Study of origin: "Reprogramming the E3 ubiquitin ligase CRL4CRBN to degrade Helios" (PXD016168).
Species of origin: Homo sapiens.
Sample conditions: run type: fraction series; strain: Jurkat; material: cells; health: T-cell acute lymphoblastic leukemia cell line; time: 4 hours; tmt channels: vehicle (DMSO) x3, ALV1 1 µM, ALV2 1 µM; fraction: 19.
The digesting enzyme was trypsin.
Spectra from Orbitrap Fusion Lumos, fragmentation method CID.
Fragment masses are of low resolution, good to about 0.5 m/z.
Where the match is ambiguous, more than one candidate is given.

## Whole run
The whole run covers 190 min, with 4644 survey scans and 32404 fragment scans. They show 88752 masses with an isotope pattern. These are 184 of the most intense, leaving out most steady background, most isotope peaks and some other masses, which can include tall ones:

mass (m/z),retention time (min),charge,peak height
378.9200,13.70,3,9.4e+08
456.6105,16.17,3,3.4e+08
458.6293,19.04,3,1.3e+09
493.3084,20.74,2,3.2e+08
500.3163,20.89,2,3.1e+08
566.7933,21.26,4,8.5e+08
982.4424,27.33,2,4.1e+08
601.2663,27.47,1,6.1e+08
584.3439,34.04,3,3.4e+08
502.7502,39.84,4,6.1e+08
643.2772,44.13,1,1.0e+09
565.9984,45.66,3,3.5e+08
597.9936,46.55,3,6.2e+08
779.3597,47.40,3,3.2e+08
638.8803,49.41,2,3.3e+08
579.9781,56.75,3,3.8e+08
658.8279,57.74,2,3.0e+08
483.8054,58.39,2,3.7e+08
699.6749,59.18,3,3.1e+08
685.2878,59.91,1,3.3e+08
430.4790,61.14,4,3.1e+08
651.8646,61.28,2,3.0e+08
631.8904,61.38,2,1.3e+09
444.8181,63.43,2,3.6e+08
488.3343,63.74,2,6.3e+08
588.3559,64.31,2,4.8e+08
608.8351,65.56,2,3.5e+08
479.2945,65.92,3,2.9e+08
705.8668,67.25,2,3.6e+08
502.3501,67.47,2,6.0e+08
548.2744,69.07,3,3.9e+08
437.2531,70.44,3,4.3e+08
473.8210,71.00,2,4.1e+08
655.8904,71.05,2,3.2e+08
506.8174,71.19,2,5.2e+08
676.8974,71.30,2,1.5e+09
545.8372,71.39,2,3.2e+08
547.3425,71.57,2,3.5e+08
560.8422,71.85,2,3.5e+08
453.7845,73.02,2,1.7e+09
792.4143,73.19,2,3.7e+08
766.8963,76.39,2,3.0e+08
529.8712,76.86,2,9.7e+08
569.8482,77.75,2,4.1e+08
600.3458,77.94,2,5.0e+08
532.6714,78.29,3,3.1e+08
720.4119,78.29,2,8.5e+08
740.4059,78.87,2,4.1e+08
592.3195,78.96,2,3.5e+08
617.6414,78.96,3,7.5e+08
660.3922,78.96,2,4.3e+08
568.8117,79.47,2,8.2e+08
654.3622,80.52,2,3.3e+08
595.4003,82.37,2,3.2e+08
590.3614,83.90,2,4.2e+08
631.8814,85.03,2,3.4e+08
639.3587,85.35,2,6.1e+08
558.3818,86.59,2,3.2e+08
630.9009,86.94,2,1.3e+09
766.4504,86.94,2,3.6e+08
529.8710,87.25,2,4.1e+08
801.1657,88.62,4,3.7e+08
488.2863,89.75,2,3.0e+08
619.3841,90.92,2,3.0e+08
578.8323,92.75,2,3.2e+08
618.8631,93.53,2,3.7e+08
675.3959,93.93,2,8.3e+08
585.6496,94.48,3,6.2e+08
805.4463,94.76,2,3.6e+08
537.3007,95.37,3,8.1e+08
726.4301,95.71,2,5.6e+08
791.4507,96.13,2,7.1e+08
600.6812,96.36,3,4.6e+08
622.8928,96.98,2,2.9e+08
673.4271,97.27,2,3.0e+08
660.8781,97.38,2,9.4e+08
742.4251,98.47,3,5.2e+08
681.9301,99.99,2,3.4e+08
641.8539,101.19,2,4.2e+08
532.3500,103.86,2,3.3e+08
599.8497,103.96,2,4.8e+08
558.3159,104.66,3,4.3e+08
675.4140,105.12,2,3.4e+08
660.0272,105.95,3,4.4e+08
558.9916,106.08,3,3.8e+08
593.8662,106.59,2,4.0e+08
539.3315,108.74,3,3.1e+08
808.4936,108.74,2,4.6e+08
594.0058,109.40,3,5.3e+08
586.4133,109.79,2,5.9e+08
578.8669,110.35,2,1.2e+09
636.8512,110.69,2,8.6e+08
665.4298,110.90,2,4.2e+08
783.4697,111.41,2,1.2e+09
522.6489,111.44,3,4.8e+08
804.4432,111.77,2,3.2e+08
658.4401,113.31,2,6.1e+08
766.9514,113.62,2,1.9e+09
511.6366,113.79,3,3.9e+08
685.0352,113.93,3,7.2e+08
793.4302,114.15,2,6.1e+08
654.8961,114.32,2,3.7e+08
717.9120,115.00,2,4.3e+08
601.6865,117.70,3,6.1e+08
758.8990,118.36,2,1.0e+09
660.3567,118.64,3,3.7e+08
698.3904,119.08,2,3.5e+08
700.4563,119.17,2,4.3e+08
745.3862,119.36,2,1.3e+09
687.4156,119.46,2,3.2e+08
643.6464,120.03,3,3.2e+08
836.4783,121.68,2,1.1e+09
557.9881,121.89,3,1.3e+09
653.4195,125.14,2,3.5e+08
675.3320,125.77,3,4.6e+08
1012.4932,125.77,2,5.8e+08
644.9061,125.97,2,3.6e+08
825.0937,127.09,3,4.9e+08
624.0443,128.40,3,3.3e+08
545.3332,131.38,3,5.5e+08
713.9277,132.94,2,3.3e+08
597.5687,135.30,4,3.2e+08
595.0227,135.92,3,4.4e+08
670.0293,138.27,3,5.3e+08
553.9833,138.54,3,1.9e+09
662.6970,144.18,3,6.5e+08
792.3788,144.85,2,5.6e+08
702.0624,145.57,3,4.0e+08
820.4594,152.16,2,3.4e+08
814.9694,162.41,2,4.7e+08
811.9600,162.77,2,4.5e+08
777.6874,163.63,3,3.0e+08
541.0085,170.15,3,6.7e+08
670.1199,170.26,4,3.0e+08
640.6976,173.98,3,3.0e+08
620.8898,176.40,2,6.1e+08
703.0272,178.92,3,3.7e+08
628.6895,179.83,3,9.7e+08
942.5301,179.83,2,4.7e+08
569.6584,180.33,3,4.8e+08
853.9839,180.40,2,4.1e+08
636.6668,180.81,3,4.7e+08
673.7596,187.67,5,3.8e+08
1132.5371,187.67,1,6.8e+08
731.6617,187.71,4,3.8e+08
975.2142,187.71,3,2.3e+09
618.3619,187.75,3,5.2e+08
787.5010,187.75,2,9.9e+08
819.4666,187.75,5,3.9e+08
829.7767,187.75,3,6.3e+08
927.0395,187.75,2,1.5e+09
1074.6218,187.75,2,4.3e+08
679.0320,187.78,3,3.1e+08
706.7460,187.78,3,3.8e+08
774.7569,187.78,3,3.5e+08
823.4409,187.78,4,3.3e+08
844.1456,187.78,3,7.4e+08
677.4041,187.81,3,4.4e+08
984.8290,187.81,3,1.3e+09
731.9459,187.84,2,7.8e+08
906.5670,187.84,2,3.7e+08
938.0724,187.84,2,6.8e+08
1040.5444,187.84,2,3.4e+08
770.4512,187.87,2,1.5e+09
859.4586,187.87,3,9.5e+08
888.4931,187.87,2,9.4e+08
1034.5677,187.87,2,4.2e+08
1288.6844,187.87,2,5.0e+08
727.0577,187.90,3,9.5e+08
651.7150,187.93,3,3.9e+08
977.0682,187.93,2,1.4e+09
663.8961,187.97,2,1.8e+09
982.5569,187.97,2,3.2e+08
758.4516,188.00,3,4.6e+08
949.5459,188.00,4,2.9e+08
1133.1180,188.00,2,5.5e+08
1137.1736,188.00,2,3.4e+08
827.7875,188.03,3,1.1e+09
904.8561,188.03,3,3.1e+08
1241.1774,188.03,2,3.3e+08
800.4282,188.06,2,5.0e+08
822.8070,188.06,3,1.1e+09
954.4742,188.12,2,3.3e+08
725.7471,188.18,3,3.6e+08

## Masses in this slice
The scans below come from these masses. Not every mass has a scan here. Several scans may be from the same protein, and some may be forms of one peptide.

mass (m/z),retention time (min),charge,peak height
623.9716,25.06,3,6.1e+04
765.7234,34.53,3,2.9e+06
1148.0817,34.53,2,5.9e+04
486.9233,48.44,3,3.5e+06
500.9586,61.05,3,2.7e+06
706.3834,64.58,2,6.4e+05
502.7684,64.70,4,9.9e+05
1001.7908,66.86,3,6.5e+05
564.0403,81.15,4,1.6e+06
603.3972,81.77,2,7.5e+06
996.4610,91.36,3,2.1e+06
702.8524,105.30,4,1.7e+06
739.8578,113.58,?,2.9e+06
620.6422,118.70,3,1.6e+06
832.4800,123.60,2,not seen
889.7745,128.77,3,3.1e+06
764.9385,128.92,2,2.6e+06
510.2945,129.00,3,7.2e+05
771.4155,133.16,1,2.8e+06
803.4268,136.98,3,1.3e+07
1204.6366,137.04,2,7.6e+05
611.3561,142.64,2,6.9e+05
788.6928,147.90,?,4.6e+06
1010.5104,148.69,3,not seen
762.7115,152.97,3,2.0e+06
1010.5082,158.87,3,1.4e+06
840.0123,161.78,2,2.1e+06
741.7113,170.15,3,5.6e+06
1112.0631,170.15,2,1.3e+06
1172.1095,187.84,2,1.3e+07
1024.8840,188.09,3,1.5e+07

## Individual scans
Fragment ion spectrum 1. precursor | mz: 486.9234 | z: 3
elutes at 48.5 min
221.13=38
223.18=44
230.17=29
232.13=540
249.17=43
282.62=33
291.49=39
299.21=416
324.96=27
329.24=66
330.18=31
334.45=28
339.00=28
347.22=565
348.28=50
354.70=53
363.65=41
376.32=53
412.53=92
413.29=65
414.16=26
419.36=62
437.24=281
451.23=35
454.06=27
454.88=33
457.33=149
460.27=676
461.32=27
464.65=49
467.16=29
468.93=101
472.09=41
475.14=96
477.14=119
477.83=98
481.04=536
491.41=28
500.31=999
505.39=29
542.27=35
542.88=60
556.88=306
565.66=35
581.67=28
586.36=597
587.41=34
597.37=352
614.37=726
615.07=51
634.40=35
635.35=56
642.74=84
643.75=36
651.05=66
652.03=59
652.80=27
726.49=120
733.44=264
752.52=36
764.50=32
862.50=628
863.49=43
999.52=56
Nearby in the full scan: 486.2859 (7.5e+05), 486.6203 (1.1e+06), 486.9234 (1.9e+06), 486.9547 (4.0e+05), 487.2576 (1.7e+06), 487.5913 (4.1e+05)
Sequences that fit:
1. (tmt)-VQEFEHIN(deam)GR	high
Peak assignments:
232.13  y2
299.21  y5^2+
329.24  b1
347.22  y3
437.24  y7^2+
457.33  b2
460.27  y4
461.32  y4 isotope
481.04  parent-H2O^3+
500.31  b6^2+
556.88  b7^2+
586.36  b3
587.41  b3 isotope
597.37  y5
614.37  b8^2+
642.74  b9^2+
726.49  y6
733.44  b4
862.50  b5
863.49  b5 isotope
999.52  b6

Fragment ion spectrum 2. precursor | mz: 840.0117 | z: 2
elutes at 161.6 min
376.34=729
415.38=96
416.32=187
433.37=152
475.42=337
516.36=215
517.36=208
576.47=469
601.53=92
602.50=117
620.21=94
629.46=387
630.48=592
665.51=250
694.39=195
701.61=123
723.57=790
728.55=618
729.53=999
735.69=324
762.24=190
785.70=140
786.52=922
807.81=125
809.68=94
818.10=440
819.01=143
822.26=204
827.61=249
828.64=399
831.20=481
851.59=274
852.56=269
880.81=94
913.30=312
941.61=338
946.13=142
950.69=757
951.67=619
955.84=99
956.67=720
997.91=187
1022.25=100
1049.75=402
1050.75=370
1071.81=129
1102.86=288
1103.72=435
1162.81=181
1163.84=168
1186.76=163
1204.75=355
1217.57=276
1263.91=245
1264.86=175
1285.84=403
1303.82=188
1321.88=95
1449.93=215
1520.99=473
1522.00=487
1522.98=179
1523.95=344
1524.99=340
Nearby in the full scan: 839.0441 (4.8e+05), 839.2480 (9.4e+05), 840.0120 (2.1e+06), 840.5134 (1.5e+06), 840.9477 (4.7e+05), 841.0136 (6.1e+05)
Sequences that fit:
1. (tmt)-GQ(deam)TLVVQFTVK(tmt)	low
2. (tmt)-GQTLVVQ(deam)FTVK(tmt)	low
Localization is not certain.
Peak assignments for the first candidate:
376.34  y1
416.32  b2
475.42  y2
516.36  y7-H2O^2+
517.36  b3
576.47  y3
602.50  a4
630.48  b4
723.57  y4
729.53  b5
828.64  b6
831.20  parent-H2O^2+
851.59  y5
950.69  y6
956.67  b7
1049.75  y7
1103.72  b8
1162.81  y8
1163.84  y8 isotope
1186.76  b9-H2O
1204.75  b9
1263.91  y9
1264.86  y9 isotope
1285.84  b10-H2O
1303.82  b10

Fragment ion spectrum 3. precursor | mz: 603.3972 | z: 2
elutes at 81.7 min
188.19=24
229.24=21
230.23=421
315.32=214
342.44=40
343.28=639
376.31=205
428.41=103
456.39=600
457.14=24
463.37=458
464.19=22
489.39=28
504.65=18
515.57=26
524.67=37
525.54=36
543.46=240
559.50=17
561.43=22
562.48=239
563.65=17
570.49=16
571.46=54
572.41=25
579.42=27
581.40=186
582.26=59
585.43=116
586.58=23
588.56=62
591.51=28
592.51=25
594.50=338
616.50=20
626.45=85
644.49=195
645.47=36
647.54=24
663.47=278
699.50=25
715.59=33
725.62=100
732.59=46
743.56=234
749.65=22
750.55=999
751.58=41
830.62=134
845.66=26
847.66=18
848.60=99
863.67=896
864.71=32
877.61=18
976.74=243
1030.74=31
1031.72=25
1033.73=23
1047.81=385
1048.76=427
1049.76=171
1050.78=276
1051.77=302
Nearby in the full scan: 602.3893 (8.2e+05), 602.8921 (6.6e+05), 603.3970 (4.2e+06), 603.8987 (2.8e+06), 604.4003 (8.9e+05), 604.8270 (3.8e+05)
Sequences that fit:
1. (tmt)-LISTVSK(tmt)	high
Peak assignments:
315.32  a1
343.28  b1
376.31  y1
428.41  a2
456.39  b2
463.37  y2
464.19  y2 isotope
515.57  a3
543.46  b3
562.48  y3
563.65  y3 isotope
594.50  parent-H2O^2+
616.50  a4
626.45  b4-H2O
644.49  b4
663.47  y4
715.59  a5
725.62  b5-H2O
732.59  y5-H2O
743.56  b5
750.55  y5
751.58  y5 isotope
830.62  b6
845.66  y6-H2O
863.67  y6
864.71  y6 isotope

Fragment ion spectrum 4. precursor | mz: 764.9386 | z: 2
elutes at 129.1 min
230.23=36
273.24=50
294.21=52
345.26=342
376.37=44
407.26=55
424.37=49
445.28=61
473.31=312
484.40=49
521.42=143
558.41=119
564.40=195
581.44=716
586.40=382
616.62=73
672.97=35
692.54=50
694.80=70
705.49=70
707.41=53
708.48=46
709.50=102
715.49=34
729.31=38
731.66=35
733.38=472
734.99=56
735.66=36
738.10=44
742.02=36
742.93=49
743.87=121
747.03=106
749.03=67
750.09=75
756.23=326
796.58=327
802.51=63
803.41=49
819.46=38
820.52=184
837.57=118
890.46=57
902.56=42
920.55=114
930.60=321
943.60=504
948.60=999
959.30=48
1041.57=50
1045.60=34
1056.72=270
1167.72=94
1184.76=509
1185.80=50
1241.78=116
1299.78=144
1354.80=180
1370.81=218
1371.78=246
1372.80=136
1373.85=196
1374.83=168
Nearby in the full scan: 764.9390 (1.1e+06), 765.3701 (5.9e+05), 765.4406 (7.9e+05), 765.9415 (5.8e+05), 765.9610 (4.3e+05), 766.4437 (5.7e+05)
Sequences that fit:
1. (tmt)-DQLFSQPPVLR	high
Peak assignments:
345.26  b1
445.28  a2
473.31  b2
484.40  y4
558.41  a3
564.40  y5-NH3
581.44  y5
586.40  b3
692.54  y6-NH3
705.49  a4
709.50  y6
715.49  b4-H2O
733.38  b4
756.23  parent-H2O^2+
796.58  y7
802.51  b5-H2O
820.52  b5
920.55  a6
930.60  b6-H2O
943.60  y8
948.60  b6
1045.60  b7
1056.72  y9
1167.72  y10-NH3
1184.76  y10
1185.80  y10 isotope
1241.78  b9
1354.80  b10

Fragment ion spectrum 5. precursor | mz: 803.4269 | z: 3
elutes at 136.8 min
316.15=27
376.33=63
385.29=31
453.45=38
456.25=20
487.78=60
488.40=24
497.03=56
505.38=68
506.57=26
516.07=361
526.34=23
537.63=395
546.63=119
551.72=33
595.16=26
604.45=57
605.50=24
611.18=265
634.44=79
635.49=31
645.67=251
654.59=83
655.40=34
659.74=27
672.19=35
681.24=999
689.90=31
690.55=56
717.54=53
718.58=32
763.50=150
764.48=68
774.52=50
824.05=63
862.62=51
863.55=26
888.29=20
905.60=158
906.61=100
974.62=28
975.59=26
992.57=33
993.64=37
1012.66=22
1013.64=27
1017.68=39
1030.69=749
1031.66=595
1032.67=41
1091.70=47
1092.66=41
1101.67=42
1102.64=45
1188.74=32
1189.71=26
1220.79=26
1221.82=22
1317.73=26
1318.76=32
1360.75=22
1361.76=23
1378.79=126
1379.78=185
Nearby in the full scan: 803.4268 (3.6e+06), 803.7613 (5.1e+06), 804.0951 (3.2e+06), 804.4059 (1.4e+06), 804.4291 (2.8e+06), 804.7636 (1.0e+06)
Sequences that fit:
1. (tmt)-TSSVLGMSVESAPAVEEEK(tmt)	high
Peak assignments:
376.33  y1
516.07  y7^2+
537.63  b9-H2O^2+
546.63  b9^2+
604.45  b4
605.50  b4 isotope
611.18  b10^2+
634.44  y3
635.49  y3 isotope
645.67  b11-H2O^2+
654.59  b11^2+
681.24  b12-H2O^2+
689.90  b12^2+
717.54  b5
718.58  b5 isotope
763.50  y4
764.48  y4 isotope
774.52  b6
862.62  y5
863.55  y5 isotope
905.60  b7
906.61  b7 isotope
974.62  b8-H2O
992.57  b8
1012.66  y7-H2O
1013.64  y7-NH3
1030.69  y7
1031.66  y7 isotope
1091.70  b9
1101.67  y8
1188.74  y9
1189.71  y9 isotope
1220.79  b10
1221.82  b10 isotope
1317.73  y10
1360.75  b12-H2O
1361.76  b12-H2O isotope
1378.79  b12

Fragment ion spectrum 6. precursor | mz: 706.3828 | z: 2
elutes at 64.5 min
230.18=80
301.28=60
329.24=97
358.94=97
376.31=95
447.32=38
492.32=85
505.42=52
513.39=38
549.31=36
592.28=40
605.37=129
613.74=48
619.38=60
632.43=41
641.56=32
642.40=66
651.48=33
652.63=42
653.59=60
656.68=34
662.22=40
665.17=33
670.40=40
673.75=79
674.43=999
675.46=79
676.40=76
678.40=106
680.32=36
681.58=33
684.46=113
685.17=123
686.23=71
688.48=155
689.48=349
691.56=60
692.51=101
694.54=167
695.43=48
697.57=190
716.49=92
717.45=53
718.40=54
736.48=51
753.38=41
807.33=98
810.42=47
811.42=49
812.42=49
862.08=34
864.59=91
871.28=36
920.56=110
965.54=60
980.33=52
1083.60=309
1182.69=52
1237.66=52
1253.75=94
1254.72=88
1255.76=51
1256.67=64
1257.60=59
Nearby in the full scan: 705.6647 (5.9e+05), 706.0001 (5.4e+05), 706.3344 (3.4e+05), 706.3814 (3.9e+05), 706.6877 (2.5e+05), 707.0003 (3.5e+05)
Sequences that fit:
1. (tmt)-VYLMQTSGQR	high
Peak assignments:
301.28  a1
329.24  b1
447.32  y4
492.32  b2
605.37  b3
697.57  parent-H2O^2+
718.40  b4-H2O
736.48  b4
807.33  y7
864.59  b5
920.56  y8
965.54  b6
1083.60  y9
1237.66  b9

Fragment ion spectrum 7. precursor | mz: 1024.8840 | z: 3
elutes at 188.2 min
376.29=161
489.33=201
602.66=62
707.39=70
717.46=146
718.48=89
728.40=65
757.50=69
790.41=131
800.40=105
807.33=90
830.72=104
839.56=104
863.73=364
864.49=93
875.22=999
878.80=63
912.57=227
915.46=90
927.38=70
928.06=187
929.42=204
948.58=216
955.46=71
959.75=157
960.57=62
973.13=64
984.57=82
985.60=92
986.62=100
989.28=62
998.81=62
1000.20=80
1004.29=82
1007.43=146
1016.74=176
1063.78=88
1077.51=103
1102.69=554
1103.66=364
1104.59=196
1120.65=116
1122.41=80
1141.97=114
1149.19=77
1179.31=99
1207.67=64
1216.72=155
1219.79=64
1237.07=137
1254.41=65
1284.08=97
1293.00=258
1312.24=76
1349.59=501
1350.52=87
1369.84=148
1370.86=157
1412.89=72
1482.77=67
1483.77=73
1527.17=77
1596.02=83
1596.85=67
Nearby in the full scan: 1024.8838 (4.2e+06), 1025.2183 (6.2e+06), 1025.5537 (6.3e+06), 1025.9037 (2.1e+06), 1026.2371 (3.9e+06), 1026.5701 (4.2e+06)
Sequences that fit:
1. (tmt)-QC(cam)ENDIIPNVLEAMISGELDILK(tmt)	high
Peak assignments:
376.29  y1
489.33  y2
717.46  y4
718.48  y4 isotope
830.72  y5 or y13^2+
863.73  b13^2+
929.42  b14^2+
959.75  y6
960.57  y6 isotope
985.60  b15^2+
1016.74  y7
1102.69  b7
1103.66  y8
1104.59  y8 isotope
1216.72  y9
1293.00  b21^2+
1349.59  b22^2+
1412.89  b10

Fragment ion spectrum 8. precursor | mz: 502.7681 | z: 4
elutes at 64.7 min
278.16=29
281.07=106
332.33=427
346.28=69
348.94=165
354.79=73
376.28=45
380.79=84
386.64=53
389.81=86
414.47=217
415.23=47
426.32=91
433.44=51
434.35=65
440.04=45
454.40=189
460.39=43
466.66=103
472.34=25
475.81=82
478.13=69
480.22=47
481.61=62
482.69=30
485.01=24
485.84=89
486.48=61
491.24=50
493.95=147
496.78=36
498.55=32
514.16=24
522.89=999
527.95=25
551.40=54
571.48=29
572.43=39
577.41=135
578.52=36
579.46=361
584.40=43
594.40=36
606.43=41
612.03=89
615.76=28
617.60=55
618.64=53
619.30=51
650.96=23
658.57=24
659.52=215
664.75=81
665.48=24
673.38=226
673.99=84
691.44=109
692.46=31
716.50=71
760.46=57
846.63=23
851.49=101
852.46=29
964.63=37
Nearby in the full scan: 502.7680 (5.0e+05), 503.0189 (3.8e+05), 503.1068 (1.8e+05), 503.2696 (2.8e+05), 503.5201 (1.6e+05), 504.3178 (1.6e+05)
Sequences that fit:
1. (tmt)-ALYNC(cam)IHEDMK(tmt)R	high
Peak assignments:
332.33  y3^2+
348.94  y6^3+
389.81  y4^2+
414.47  b2
426.32  b5^2+
454.40  y5^2+
522.89  y6^2+
551.40  b7^2+
577.41  b3
578.52  b3 isotope
579.46  y7^2+
659.52  y8^2+
673.38  b9^2+ or b4-H2O
691.44  b4
692.46  b4 isotope
716.50  y9^2+
760.46  y4-H2O
851.49  b5
852.46  b5 isotope
964.63  b6

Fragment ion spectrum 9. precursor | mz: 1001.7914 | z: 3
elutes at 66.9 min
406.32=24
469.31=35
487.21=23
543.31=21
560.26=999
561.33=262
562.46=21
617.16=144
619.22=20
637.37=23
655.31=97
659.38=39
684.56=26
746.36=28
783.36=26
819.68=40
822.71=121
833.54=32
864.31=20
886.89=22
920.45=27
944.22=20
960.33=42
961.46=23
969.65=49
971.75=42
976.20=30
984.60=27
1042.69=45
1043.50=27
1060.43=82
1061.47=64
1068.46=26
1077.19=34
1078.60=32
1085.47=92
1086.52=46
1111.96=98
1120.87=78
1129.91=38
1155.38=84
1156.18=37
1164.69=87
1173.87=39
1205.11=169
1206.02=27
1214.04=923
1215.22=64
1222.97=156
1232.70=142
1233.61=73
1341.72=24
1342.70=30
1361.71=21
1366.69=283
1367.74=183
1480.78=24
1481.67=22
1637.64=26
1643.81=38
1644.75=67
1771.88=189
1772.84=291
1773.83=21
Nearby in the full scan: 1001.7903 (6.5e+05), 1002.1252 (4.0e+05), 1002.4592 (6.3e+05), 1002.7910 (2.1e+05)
Sequences that fit:
1. (tmt)-TTT(ph)PNM(ox)NPAINYQPQSSSSVPC(cam)QR	medium
2. (tmt)-TT(ph)TPNM(ox)NPAINYQPQSSSSVPC(cam)QR	very low
3. (tmt)-T(ph)TTPNM(ox)NPAINYQPQSSSSVPC(cam)QR	very low
Localization is not certain.
Peak assignments for the first candidate:
560.26  y4
561.33  y4 isotope
617.16  y11^2+
659.38  y5
746.36  y6
819.68  y14^2+
822.71  b12^2+
833.54  y7
920.45  y8
1042.69  b16^2+
1068.46  b7-NH3
1077.19  b17-H2O^2+
1085.47  b7
1086.52  b7 isotope
1173.87  b20-H3PO4^2+
1214.04  b20-H2O^2+
1222.97  b20^2+
1232.70  y11
1233.61  y11 isotope
1366.69  b10
1367.74  b10 isotope
1480.78  b11
1481.67  b11 isotope
1637.64  y14
1643.81  b12
1771.88  b13

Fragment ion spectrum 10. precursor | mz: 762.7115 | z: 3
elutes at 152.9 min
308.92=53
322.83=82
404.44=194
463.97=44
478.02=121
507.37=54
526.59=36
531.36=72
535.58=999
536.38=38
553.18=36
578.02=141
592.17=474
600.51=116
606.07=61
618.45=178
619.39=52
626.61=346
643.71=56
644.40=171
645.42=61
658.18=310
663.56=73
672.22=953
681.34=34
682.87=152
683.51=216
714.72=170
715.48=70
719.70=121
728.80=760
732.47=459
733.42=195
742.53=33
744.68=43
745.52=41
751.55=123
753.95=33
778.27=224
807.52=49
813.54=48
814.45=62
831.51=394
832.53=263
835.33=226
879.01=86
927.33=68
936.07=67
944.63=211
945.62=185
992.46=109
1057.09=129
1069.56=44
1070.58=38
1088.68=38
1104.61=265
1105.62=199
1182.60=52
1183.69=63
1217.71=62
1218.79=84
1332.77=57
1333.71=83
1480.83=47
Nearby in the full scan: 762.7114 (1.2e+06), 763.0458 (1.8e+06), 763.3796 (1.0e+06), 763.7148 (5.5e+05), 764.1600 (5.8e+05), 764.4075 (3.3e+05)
Sequences that fit:
1. (tmt)-GYGHYFDLC(cam)LVNSNLER	high
Peak assignments:
322.83  b4^2+
404.44  b5^2+
463.97  y8-H2O^2+
478.02  b6^2+
507.37  b3
531.36  y4
535.58  b7^2+
592.17  b8^2+
600.51  y10-H2O^2+ or y5-H2O
618.45  y5
619.39  y5 isotope
644.40  b4
645.42  b4 isotope
672.22  b9^2+
719.70  b10-H2O^2+
728.80  b10^2+
732.47  y6
733.42  y6 isotope
778.27  b11^2+
807.52  b5
814.45  y7-NH3
831.51  y7
832.53  y7 isotope
835.33  b12^2+
944.63  y8
1069.56  b7
1104.61  y9
1105.62  y9 isotope
1182.60  b8
1217.71  y10
1332.77  y11

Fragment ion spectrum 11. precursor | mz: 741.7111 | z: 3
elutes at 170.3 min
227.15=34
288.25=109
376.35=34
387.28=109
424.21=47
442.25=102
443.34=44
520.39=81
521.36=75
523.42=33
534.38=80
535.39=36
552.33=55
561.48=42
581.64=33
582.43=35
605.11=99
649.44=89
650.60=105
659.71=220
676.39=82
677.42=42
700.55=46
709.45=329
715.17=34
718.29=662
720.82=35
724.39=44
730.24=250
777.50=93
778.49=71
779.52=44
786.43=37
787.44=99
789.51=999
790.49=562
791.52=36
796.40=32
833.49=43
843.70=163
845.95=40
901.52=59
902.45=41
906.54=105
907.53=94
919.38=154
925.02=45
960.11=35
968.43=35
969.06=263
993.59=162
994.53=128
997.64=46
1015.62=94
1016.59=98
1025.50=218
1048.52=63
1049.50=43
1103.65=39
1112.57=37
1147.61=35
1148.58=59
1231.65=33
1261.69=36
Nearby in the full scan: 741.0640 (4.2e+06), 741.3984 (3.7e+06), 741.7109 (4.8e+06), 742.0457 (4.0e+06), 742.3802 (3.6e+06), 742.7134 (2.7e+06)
Sequences that fit:
1. (tmt)-SLMDIPESQSEQDFVLR	high
Peak assignments:
288.25  y2
387.28  y3
534.38  y4
535.39  y4 isotope
605.11  y10^2+
649.44  y5
650.60  b10-H2O^2+
659.71  b10^2+
676.39  b4
677.42  b4 isotope
718.29  y12^2+
777.50  y6
789.51  b5
790.49  b5 isotope
906.54  y7
919.38  b14^2+
968.43  b15^2+
993.59  y8
994.53  y8 isotope
997.64  b7-H2O
1015.62  b7
1025.50  b16^2+
1103.65  y9-H2O

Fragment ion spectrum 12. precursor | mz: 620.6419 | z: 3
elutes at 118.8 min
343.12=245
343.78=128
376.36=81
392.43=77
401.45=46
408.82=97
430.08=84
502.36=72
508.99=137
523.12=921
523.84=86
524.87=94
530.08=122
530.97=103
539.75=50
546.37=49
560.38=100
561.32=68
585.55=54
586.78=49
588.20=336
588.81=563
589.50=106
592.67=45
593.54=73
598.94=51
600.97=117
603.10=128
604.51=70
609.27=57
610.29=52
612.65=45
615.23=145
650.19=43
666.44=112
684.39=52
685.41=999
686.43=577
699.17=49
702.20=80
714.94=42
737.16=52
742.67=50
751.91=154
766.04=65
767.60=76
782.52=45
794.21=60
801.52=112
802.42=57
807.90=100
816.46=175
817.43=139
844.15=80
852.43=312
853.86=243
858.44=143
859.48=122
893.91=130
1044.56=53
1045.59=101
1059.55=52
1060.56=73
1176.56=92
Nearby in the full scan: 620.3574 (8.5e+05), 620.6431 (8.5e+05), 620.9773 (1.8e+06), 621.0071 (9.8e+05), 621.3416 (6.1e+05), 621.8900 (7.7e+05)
Sequences that fit:
1. (tmt)-C(cam)PQSVGWMPGLNER	high
Peak assignments:
408.82  y7^2+
523.12  b7^2+
530.08  y9^2+
588.20  y5 or b8^2+
615.23  b3
684.39  b4-H2O
685.41  y6
686.43  y6 isotope
702.20  b4
801.52  b5
802.42  b5 isotope
816.46  y7
858.44  b6
1044.56  b7
1059.55  y9

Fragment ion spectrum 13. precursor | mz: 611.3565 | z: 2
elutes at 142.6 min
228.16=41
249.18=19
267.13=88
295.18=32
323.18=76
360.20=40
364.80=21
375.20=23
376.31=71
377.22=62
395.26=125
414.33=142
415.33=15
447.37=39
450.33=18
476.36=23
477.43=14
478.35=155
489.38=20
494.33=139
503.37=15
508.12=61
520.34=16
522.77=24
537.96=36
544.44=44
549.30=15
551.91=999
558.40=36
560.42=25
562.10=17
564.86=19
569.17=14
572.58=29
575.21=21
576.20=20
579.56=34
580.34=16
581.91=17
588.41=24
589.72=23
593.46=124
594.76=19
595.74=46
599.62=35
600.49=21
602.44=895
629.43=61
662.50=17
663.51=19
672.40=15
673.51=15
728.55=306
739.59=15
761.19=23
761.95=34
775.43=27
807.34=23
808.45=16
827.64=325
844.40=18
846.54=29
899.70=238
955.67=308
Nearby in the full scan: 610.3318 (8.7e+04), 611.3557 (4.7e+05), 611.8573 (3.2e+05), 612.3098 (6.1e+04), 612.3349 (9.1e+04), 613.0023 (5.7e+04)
Sequences that fit:
1. (tmt)-GQTLVVQFT	high
Peak assignments:
267.13  y2
395.26  y3
476.36  y4-H2O
494.33  y4
593.46  y5
602.44  parent-H2O^2+
629.43  b4
728.55  b5
827.64  b6
955.67  b7

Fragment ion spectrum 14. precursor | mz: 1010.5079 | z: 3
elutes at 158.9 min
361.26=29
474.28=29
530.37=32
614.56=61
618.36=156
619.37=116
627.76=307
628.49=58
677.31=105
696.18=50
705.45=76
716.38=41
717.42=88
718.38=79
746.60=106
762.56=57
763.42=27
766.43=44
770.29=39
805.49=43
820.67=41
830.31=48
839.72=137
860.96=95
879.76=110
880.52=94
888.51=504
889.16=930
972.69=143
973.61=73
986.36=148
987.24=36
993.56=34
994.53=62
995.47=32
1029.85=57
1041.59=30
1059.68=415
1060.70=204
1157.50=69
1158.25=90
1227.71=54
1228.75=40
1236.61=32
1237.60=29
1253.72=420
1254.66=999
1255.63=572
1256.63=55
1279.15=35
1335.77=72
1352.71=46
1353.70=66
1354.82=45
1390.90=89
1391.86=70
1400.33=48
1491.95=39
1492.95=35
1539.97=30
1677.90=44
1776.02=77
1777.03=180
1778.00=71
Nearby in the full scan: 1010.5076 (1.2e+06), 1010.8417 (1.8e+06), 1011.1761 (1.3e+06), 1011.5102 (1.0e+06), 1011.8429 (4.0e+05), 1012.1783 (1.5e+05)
Sequences that fit:
1. (tmt)-TSSISGPLSPAYTGQVPYNYN(deam)QLEGR	low
2. (tmt)-TSSISGPLSPAYTGQVPYN(deam)YNQLEGR	very low
3. (tmt)-TSSISGPLSPAYTGQVPYNYNQ(deam)LEGR	very low
4. (tmt)-TSSISGPLSPAYTGQ(deam)VPYNYNQLEGR	very low
Localization is not certain.
Peak assignments for the first candidate:
361.26  y3
474.28  y4
618.36  b4
627.76  y10^2+
677.31  y11^2+
705.45  b5
717.42  y6
746.60  b13^2+
762.56  b6
763.42  b6 isotope
820.67  y14^2+
879.76  b16-H2O^2+
880.52  y7
888.51  b16^2+
972.69  b8
973.61  b8 isotope
986.36  y17^2+
994.53  y8
995.47  y8 isotope
1029.85  y18^2+
1041.59  b9-H2O
1059.68  b9
1060.70  b9 isotope
1227.71  b11
1228.75  b11 isotope
1236.61  y10-H2O
1254.66  y10
1255.63  y10 isotope
1353.70  y11
1354.82  y11 isotope
1390.90  b12 or b24-H2O^2+
1491.95  b13
1492.95  b13 isotope
1776.02  b16

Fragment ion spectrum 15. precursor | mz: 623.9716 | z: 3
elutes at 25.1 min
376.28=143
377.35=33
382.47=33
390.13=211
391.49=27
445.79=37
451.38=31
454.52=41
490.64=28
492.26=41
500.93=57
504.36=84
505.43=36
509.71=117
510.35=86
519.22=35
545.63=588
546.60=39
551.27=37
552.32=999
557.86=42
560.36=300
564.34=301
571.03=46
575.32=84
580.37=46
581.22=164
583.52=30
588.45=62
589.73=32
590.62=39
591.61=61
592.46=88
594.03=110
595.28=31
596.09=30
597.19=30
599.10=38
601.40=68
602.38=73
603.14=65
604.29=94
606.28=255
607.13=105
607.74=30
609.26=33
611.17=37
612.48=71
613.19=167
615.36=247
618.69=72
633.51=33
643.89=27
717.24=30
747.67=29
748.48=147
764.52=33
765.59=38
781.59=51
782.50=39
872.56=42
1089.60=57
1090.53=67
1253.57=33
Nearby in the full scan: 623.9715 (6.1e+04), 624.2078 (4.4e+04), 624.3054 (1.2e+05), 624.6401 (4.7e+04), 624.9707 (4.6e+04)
Sequences that fit: not identified

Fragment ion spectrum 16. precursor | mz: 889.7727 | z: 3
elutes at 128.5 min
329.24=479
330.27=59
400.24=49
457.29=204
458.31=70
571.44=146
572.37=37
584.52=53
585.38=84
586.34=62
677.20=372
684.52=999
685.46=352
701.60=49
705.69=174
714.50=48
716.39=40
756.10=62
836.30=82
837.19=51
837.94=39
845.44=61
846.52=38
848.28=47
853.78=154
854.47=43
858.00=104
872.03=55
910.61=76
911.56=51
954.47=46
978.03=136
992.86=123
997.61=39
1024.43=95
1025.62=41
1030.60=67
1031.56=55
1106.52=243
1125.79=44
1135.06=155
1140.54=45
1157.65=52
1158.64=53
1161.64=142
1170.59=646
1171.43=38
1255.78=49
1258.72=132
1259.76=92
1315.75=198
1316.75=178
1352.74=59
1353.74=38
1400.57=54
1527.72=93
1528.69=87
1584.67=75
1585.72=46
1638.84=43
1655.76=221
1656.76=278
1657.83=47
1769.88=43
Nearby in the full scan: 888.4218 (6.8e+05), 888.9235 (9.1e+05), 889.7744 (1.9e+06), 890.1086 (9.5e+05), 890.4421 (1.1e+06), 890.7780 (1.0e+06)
Sequences that fit:
1. (tmt)-DLLLPESC(cam)TGPPQGQMEGAGAPGR	high
Peak assignments:
329.24  y3
400.24  y4
457.29  y5
571.44  b3
572.37  b3 isotope
585.38  y7
677.20  y14^2+
684.52  b4
685.46  b4 isotope
705.69  y15^2+
714.50  y8
836.30  y17^2+
845.44  y9
846.52  y9 isotope
910.61  b6
911.56  b6 isotope
992.86  y20^2+
997.61  b7
1030.60  y11
1031.56  y11 isotope
1106.52  b19^2+
1125.79  b20-H2O^2+
1140.54  y12-H2O
1157.65  b8
1158.64  y12
1255.78  y13
1258.72  b9
1259.76  b9 isotope
1315.75  b10
1316.75  b10 isotope
1352.74  y14
1353.74  y14 isotope

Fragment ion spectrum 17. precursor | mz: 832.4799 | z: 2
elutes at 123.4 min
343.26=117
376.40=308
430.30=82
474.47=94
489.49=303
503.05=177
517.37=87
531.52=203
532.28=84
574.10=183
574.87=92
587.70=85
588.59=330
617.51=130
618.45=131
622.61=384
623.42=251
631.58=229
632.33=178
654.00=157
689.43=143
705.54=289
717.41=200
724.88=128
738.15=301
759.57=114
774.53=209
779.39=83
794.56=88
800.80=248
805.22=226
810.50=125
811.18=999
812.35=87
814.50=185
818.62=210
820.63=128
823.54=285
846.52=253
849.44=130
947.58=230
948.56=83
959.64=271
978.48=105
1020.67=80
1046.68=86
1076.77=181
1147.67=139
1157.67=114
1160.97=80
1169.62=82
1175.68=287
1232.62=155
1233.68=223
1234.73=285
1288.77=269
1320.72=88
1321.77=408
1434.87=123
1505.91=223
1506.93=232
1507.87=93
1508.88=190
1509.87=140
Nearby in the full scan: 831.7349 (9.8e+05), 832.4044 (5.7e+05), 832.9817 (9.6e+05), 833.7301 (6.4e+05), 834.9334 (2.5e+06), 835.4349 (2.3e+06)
Sequences that fit:
1. (tmt)-LSSAEELSEIK(tmt)	high
Peak assignments:
343.26  b1
376.40  y1
430.30  b2
474.47  y6^2+
489.49  y2
517.37  b3
588.59  b4
618.45  y3
705.54  y4
717.41  b5
818.62  y5
823.54  parent-H2O^2+
846.52  b6
947.58  y6
948.56  y6 isotope
959.64  b7
1046.68  b8
1076.77  y7
1147.67  y8
1157.67  b9-H2O
1175.68  b9
1234.73  y9
1288.77  b10
1321.77  y10

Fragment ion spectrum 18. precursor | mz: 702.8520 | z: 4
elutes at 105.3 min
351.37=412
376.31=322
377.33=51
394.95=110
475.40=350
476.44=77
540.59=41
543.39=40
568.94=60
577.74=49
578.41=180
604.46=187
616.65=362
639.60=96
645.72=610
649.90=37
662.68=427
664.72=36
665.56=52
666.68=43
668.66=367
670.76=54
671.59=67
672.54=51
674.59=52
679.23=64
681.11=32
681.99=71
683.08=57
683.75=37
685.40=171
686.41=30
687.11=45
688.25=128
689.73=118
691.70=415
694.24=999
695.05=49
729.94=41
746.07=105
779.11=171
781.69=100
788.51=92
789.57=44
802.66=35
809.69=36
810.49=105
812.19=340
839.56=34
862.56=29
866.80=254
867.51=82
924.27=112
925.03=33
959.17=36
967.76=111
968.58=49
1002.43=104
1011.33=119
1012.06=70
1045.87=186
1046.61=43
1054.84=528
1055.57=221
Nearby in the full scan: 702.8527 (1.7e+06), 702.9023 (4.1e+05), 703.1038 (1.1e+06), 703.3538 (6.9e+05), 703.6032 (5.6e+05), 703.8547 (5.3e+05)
Sequences that fit:
1. (tmt)-SHFAMMHGGTGFAGIDSSSPEVK(tmt)	high
Peak assignments:
351.37  y4^2+
376.31  y1
377.33  y1 isotope
394.95  y5^2+
475.40  y2
476.44  y2 isotope
604.46  y3
616.65  b16^3+
645.72  b17^3+
746.07  b12^2+
779.11  b21^3+
781.69  b13^2+
788.51  y5
789.57  y5 isotope
812.19  b22^3+ or y14^2+
866.80  b15^2+
924.27  b16^2+
967.76  b17^2+
1011.33  b18^2+
1054.84  b19^2+

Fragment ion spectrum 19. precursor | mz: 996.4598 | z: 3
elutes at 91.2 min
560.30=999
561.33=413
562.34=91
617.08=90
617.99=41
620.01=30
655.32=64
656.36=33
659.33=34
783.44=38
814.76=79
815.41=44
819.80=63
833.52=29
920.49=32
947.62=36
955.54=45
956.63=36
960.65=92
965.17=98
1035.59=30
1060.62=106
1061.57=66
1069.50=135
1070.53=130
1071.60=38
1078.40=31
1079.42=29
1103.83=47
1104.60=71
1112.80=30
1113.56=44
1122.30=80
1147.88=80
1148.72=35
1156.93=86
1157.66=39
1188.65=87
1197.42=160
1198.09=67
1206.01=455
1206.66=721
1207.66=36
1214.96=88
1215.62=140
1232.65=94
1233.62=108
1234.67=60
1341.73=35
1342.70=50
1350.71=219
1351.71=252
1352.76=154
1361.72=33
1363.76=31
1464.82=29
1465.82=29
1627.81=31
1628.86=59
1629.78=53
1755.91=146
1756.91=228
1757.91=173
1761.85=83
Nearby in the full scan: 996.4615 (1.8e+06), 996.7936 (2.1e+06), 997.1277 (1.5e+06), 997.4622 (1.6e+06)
Sequences that fit:
1. (tmt)-TTT(ph)PNMNPAINYQPQSSSSVPC(cam)QR	medium
2. (tmt)-TT(ph)TPNMNPAINYQPQSSSSVPC(cam)QR	very low
Localization is not certain.
Peak assignments for the first candidate:
560.30  y4
561.33  y4 isotope
617.08  y11^2+
659.33  y5
815.41  y7-H2O
833.52  y7
920.49  y8
955.54  b6
1069.50  b7
1206.01  b20-H2O^2+
1214.96  b20^2+
1215.62  y11-NH3
1232.65  y11
1342.70  y12-H2O
1350.71  b10
1464.82  b11
1465.82  b11 isotope
1627.81  b12
1755.91  b13

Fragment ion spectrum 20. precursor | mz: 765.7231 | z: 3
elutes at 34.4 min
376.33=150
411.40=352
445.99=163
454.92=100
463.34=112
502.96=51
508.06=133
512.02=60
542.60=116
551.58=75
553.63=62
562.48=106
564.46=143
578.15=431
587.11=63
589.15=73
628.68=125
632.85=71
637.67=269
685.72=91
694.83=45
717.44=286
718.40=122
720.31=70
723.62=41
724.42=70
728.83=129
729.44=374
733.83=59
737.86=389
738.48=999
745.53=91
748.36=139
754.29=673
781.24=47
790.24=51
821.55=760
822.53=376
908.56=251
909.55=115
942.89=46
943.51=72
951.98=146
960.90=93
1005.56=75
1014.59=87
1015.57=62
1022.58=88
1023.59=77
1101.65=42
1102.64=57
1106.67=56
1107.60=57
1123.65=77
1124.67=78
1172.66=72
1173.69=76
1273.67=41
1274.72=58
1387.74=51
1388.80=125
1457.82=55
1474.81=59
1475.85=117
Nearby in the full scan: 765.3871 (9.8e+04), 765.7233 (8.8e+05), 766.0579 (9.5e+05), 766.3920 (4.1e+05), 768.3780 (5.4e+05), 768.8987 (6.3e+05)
Sequences that fit:
1. (tmt)-TSPTTPEASATNSPC(cam)TSK(tmt)	high
Peak assignments:
376.33  y1
411.40  y5^2+
454.92  y6^2+
463.34  y2
508.06  b8^2+
512.02  y7^2+
542.60  b9-H2O^2+
551.58  b9^2+
562.48  y8^2+
564.46  y3
578.15  b10-H2O^2+
587.11  b10^2+
628.68  b11-H2O^2+
637.67  b11^2+
717.44  b5
718.40  b5 isotope
724.42  y4
728.83  b13-H2O^2+
737.86  b13^2+
790.24  y13^2+
821.55  y5
822.53  y5 isotope
908.56  y6
909.55  y6 isotope
943.51  b7
960.90  b17^2+
1005.56  y7-NH3
1014.59  b8
1015.57  b8 isotope
1022.58  y7
1101.65  b9
1106.67  y8-NH3
1123.65  y8
1172.66  b10
1273.67  b11
1387.74  b12
1457.82  b13-NH3
1474.81  b13

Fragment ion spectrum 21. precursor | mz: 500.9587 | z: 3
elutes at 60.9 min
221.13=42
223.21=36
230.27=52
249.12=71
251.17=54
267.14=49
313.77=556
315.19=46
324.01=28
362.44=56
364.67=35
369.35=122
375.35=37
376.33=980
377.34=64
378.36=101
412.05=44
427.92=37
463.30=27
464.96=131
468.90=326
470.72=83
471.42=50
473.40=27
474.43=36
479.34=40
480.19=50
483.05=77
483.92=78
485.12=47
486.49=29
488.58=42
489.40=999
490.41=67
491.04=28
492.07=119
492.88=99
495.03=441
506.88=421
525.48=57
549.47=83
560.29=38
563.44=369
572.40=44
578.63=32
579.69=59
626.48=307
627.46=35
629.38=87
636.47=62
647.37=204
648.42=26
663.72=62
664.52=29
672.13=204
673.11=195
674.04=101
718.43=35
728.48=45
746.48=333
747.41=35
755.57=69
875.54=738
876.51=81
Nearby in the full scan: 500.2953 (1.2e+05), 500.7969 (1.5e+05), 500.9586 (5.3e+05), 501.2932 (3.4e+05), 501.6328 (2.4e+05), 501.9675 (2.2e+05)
Sequences that fit:
1. (tmt)-LC(cam)GSVEHLK(tmt)	high
Peak assignments:
313.77  y3^2+
369.35  y4-H2O^2+
376.33  y1
377.34  y1 isotope
378.36  y4^2+
427.92  y5^2+
489.40  y2
490.41  y2 isotope
495.03  parent-H2O^3+
506.88  b7^2+
560.29  b3
563.44  b8^2+
626.48  y3
627.46  y3 isotope
629.38  b4-H2O
647.37  b4
648.42  b4 isotope
728.48  b5-H2O
746.48  b5
747.41  b5 isotope
755.57  y4
875.54  b6
876.51  b6 isotope

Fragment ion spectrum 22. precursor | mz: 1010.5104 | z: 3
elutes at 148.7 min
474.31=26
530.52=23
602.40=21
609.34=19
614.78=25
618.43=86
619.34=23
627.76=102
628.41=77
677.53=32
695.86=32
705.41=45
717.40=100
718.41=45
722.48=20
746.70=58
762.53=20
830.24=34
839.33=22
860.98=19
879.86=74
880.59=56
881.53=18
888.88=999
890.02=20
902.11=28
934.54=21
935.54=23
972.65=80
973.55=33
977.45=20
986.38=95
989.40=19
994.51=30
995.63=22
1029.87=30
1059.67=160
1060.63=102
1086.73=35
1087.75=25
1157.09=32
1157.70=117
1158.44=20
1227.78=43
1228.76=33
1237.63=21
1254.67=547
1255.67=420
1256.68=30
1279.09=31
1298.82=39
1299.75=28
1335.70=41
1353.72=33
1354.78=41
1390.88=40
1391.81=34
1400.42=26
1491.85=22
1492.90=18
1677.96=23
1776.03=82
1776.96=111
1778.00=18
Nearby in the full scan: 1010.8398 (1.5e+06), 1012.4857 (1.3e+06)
Sequences that fit:
1. (tmt)-TSSISGPLSPAYTGQVPYNYN(deam)QLEGR	fairly high
2. (tmt)-TSSISGPLSPAYTGQVPYNYNQ(deam)LEGR	very low
3. (tmt)-TSSISGPLSPAYTGQVPYN(deam)YNQLEGR	very low
Localization is not certain.
Peak assignments for the first candidate:
474.31  y4
602.40  y5
618.43  b4
619.34  b4 isotope
627.76  y10^2+
705.41  b5
717.40  y6
718.41  y6 isotope
746.70  b13^2+
762.53  b6
880.59  y7
881.53  y7 isotope
888.88  b16^2+
902.11  y15^2+
972.65  b8
973.55  b8 isotope
986.38  y17^2+
994.51  y8
995.63  y8 isotope
1059.67  b9
1060.63  b9 isotope
1157.09  b20^2+
1157.70  y9
1227.78  b11
1228.76  b11 isotope
1237.63  y10-NH3
1254.67  y10
1255.67  y10 isotope
1335.70  y11-H2O
1353.72  y11
1491.85  b13
1492.90  b13 isotope
1776.03  b16
1776.96  b16 isotope

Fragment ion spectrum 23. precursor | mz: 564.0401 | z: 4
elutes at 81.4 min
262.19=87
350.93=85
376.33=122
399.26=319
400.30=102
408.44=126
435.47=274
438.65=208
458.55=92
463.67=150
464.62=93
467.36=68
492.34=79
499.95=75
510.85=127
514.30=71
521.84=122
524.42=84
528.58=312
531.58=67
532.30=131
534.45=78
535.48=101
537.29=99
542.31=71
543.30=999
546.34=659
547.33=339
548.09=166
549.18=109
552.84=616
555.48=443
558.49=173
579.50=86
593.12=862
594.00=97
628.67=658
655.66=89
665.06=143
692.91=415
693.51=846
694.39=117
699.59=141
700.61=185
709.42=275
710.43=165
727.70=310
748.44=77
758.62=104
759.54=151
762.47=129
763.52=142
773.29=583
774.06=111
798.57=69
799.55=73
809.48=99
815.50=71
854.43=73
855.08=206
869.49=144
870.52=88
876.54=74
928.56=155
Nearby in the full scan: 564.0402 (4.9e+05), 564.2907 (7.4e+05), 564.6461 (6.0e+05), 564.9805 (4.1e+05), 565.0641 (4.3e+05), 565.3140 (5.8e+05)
Sequences that fit:
1. (tmt)-K(tmt)LPEEEAEC(cam)YFHSR	high
Peak assignments:
262.19  y2
350.93  b2^2+
399.26  y3
400.30  y3 isotope
435.47  y6^2+
499.95  y7^2+
528.58  b5^2+
535.48  y8^2+
546.34  y4
593.12  b6^2+
628.67  b7^2+
692.91  b8^2+
700.61  b2
709.42  y5
710.43  y5 isotope
773.29  b9^2+
854.43  b10^2+
869.49  y6
870.52  y6 isotope

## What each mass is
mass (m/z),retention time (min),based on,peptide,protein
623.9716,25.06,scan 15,unlabelled,-
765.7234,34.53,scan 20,(tmt)-TSPTTPEASATNSPC(cam)TSK(tmt),CHD3
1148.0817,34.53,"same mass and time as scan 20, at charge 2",(tmt)-TSPTTPEASATNSPC(cam)TSK(tmt),CHD3
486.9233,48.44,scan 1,(tmt)-VQEFEHIN(deam)GR,CHD3
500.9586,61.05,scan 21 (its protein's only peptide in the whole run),(tmt)-LC(cam)GSVEHLK(tmt),ZCCHC9 (rests on one peptide)
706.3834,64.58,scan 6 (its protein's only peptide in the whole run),(tmt)-VYLMQTSGQR,ABCB10 (rests on one peptide)
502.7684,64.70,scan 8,(tmt)-ALYNC(cam)IHEDMK(tmt)R,SACS
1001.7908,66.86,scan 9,(tmt)-TTT(ph)PNM(ox)NPAINYQPQSSSSVPC(cam)QR (site uncertain),GATAD2B
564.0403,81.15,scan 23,(tmt)-K(tmt)LPEEEAEC(cam)YFHSR,PNPO
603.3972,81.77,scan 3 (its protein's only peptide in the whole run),(tmt)-LISTVSK(tmt),RRP15 (rests on one peptide)
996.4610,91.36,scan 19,(tmt)-TTT(ph)PNMNPAINYQPQSSSSVPC(cam)QR (uncertain),"GATAD2B, if the peptide is right"
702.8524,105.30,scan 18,(tmt)-SHFAMMHGGTGFAGIDSSSPEVK(tmt),PCBP1
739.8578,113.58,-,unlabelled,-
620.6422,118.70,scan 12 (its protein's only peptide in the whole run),(tmt)-C(cam)PQSVGWMPGLNER,PIK3R2 (rests on one peptide)
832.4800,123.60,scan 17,(tmt)-LSSAEELSEIK(tmt),SACS
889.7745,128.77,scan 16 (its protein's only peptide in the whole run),(tmt)-DLLLPESC(cam)TGPPQGQMEGAGAPGR,RAI1 (rests on one peptide)
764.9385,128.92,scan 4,(tmt)-DQLFSQPPVLR,PEX1
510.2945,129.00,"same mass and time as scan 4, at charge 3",(tmt)-DQLFSQPPVLR,PEX1
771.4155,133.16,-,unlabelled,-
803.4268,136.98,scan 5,(tmt)-TSSVLGMSVESAPAVEEEK(tmt),TP53BP1
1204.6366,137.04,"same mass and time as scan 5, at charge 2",(tmt)-TSSVLGMSVESAPAVEEEK(tmt),TP53BP1
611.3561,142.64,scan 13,(tmt)-GQTLVVQFT,CALR
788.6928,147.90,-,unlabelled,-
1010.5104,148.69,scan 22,(tmt)-TSSISGPLSPAYTGQVPYNYN(deam)QLEGR (site uncertain),SPTBN1
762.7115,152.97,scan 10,(tmt)-GYGHYFDLC(cam)LVNSNLER,MPP2
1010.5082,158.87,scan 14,(tmt)-TSSISGPLSPAYTGQVPYNYN(deam)QLEGR (site uncertain),SPTBN1
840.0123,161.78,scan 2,(tmt)-GQ(deam)TLVVQFTVK(tmt) (site uncertain),CALR
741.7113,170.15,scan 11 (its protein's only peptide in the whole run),(tmt)-SLMDIPESQSEQDFVLR,PIK3CG (rests on one peptide)
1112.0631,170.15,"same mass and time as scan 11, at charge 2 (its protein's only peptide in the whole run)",(tmt)-SLMDIPESQSEQDFVLR,PIK3CG (rests on one peptide)
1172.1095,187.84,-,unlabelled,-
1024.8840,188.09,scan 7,(tmt)-QC(cam)ENDIIPNVLEAMISGELDILK(tmt),TIMM44

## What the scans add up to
- Scans 1 and 20: 2 peptides of Chromodomain-helicase-DNA-binding protein 3 (CHD3, Q12873). These scans cover residues 1502-1511 and 1537-1554 of its 2000 residues.
- Scans 2 and 13: 2 peptides of Calreticulin (CALR, P27797). These scans cover residues 88-98 of its 417 residues.
- Scans 8 and 17: 2 peptides of Sacsin (SACS, Q9NZJ4). These scans cover residues 2980-2991 and 3504-3514 of its 4579 residues.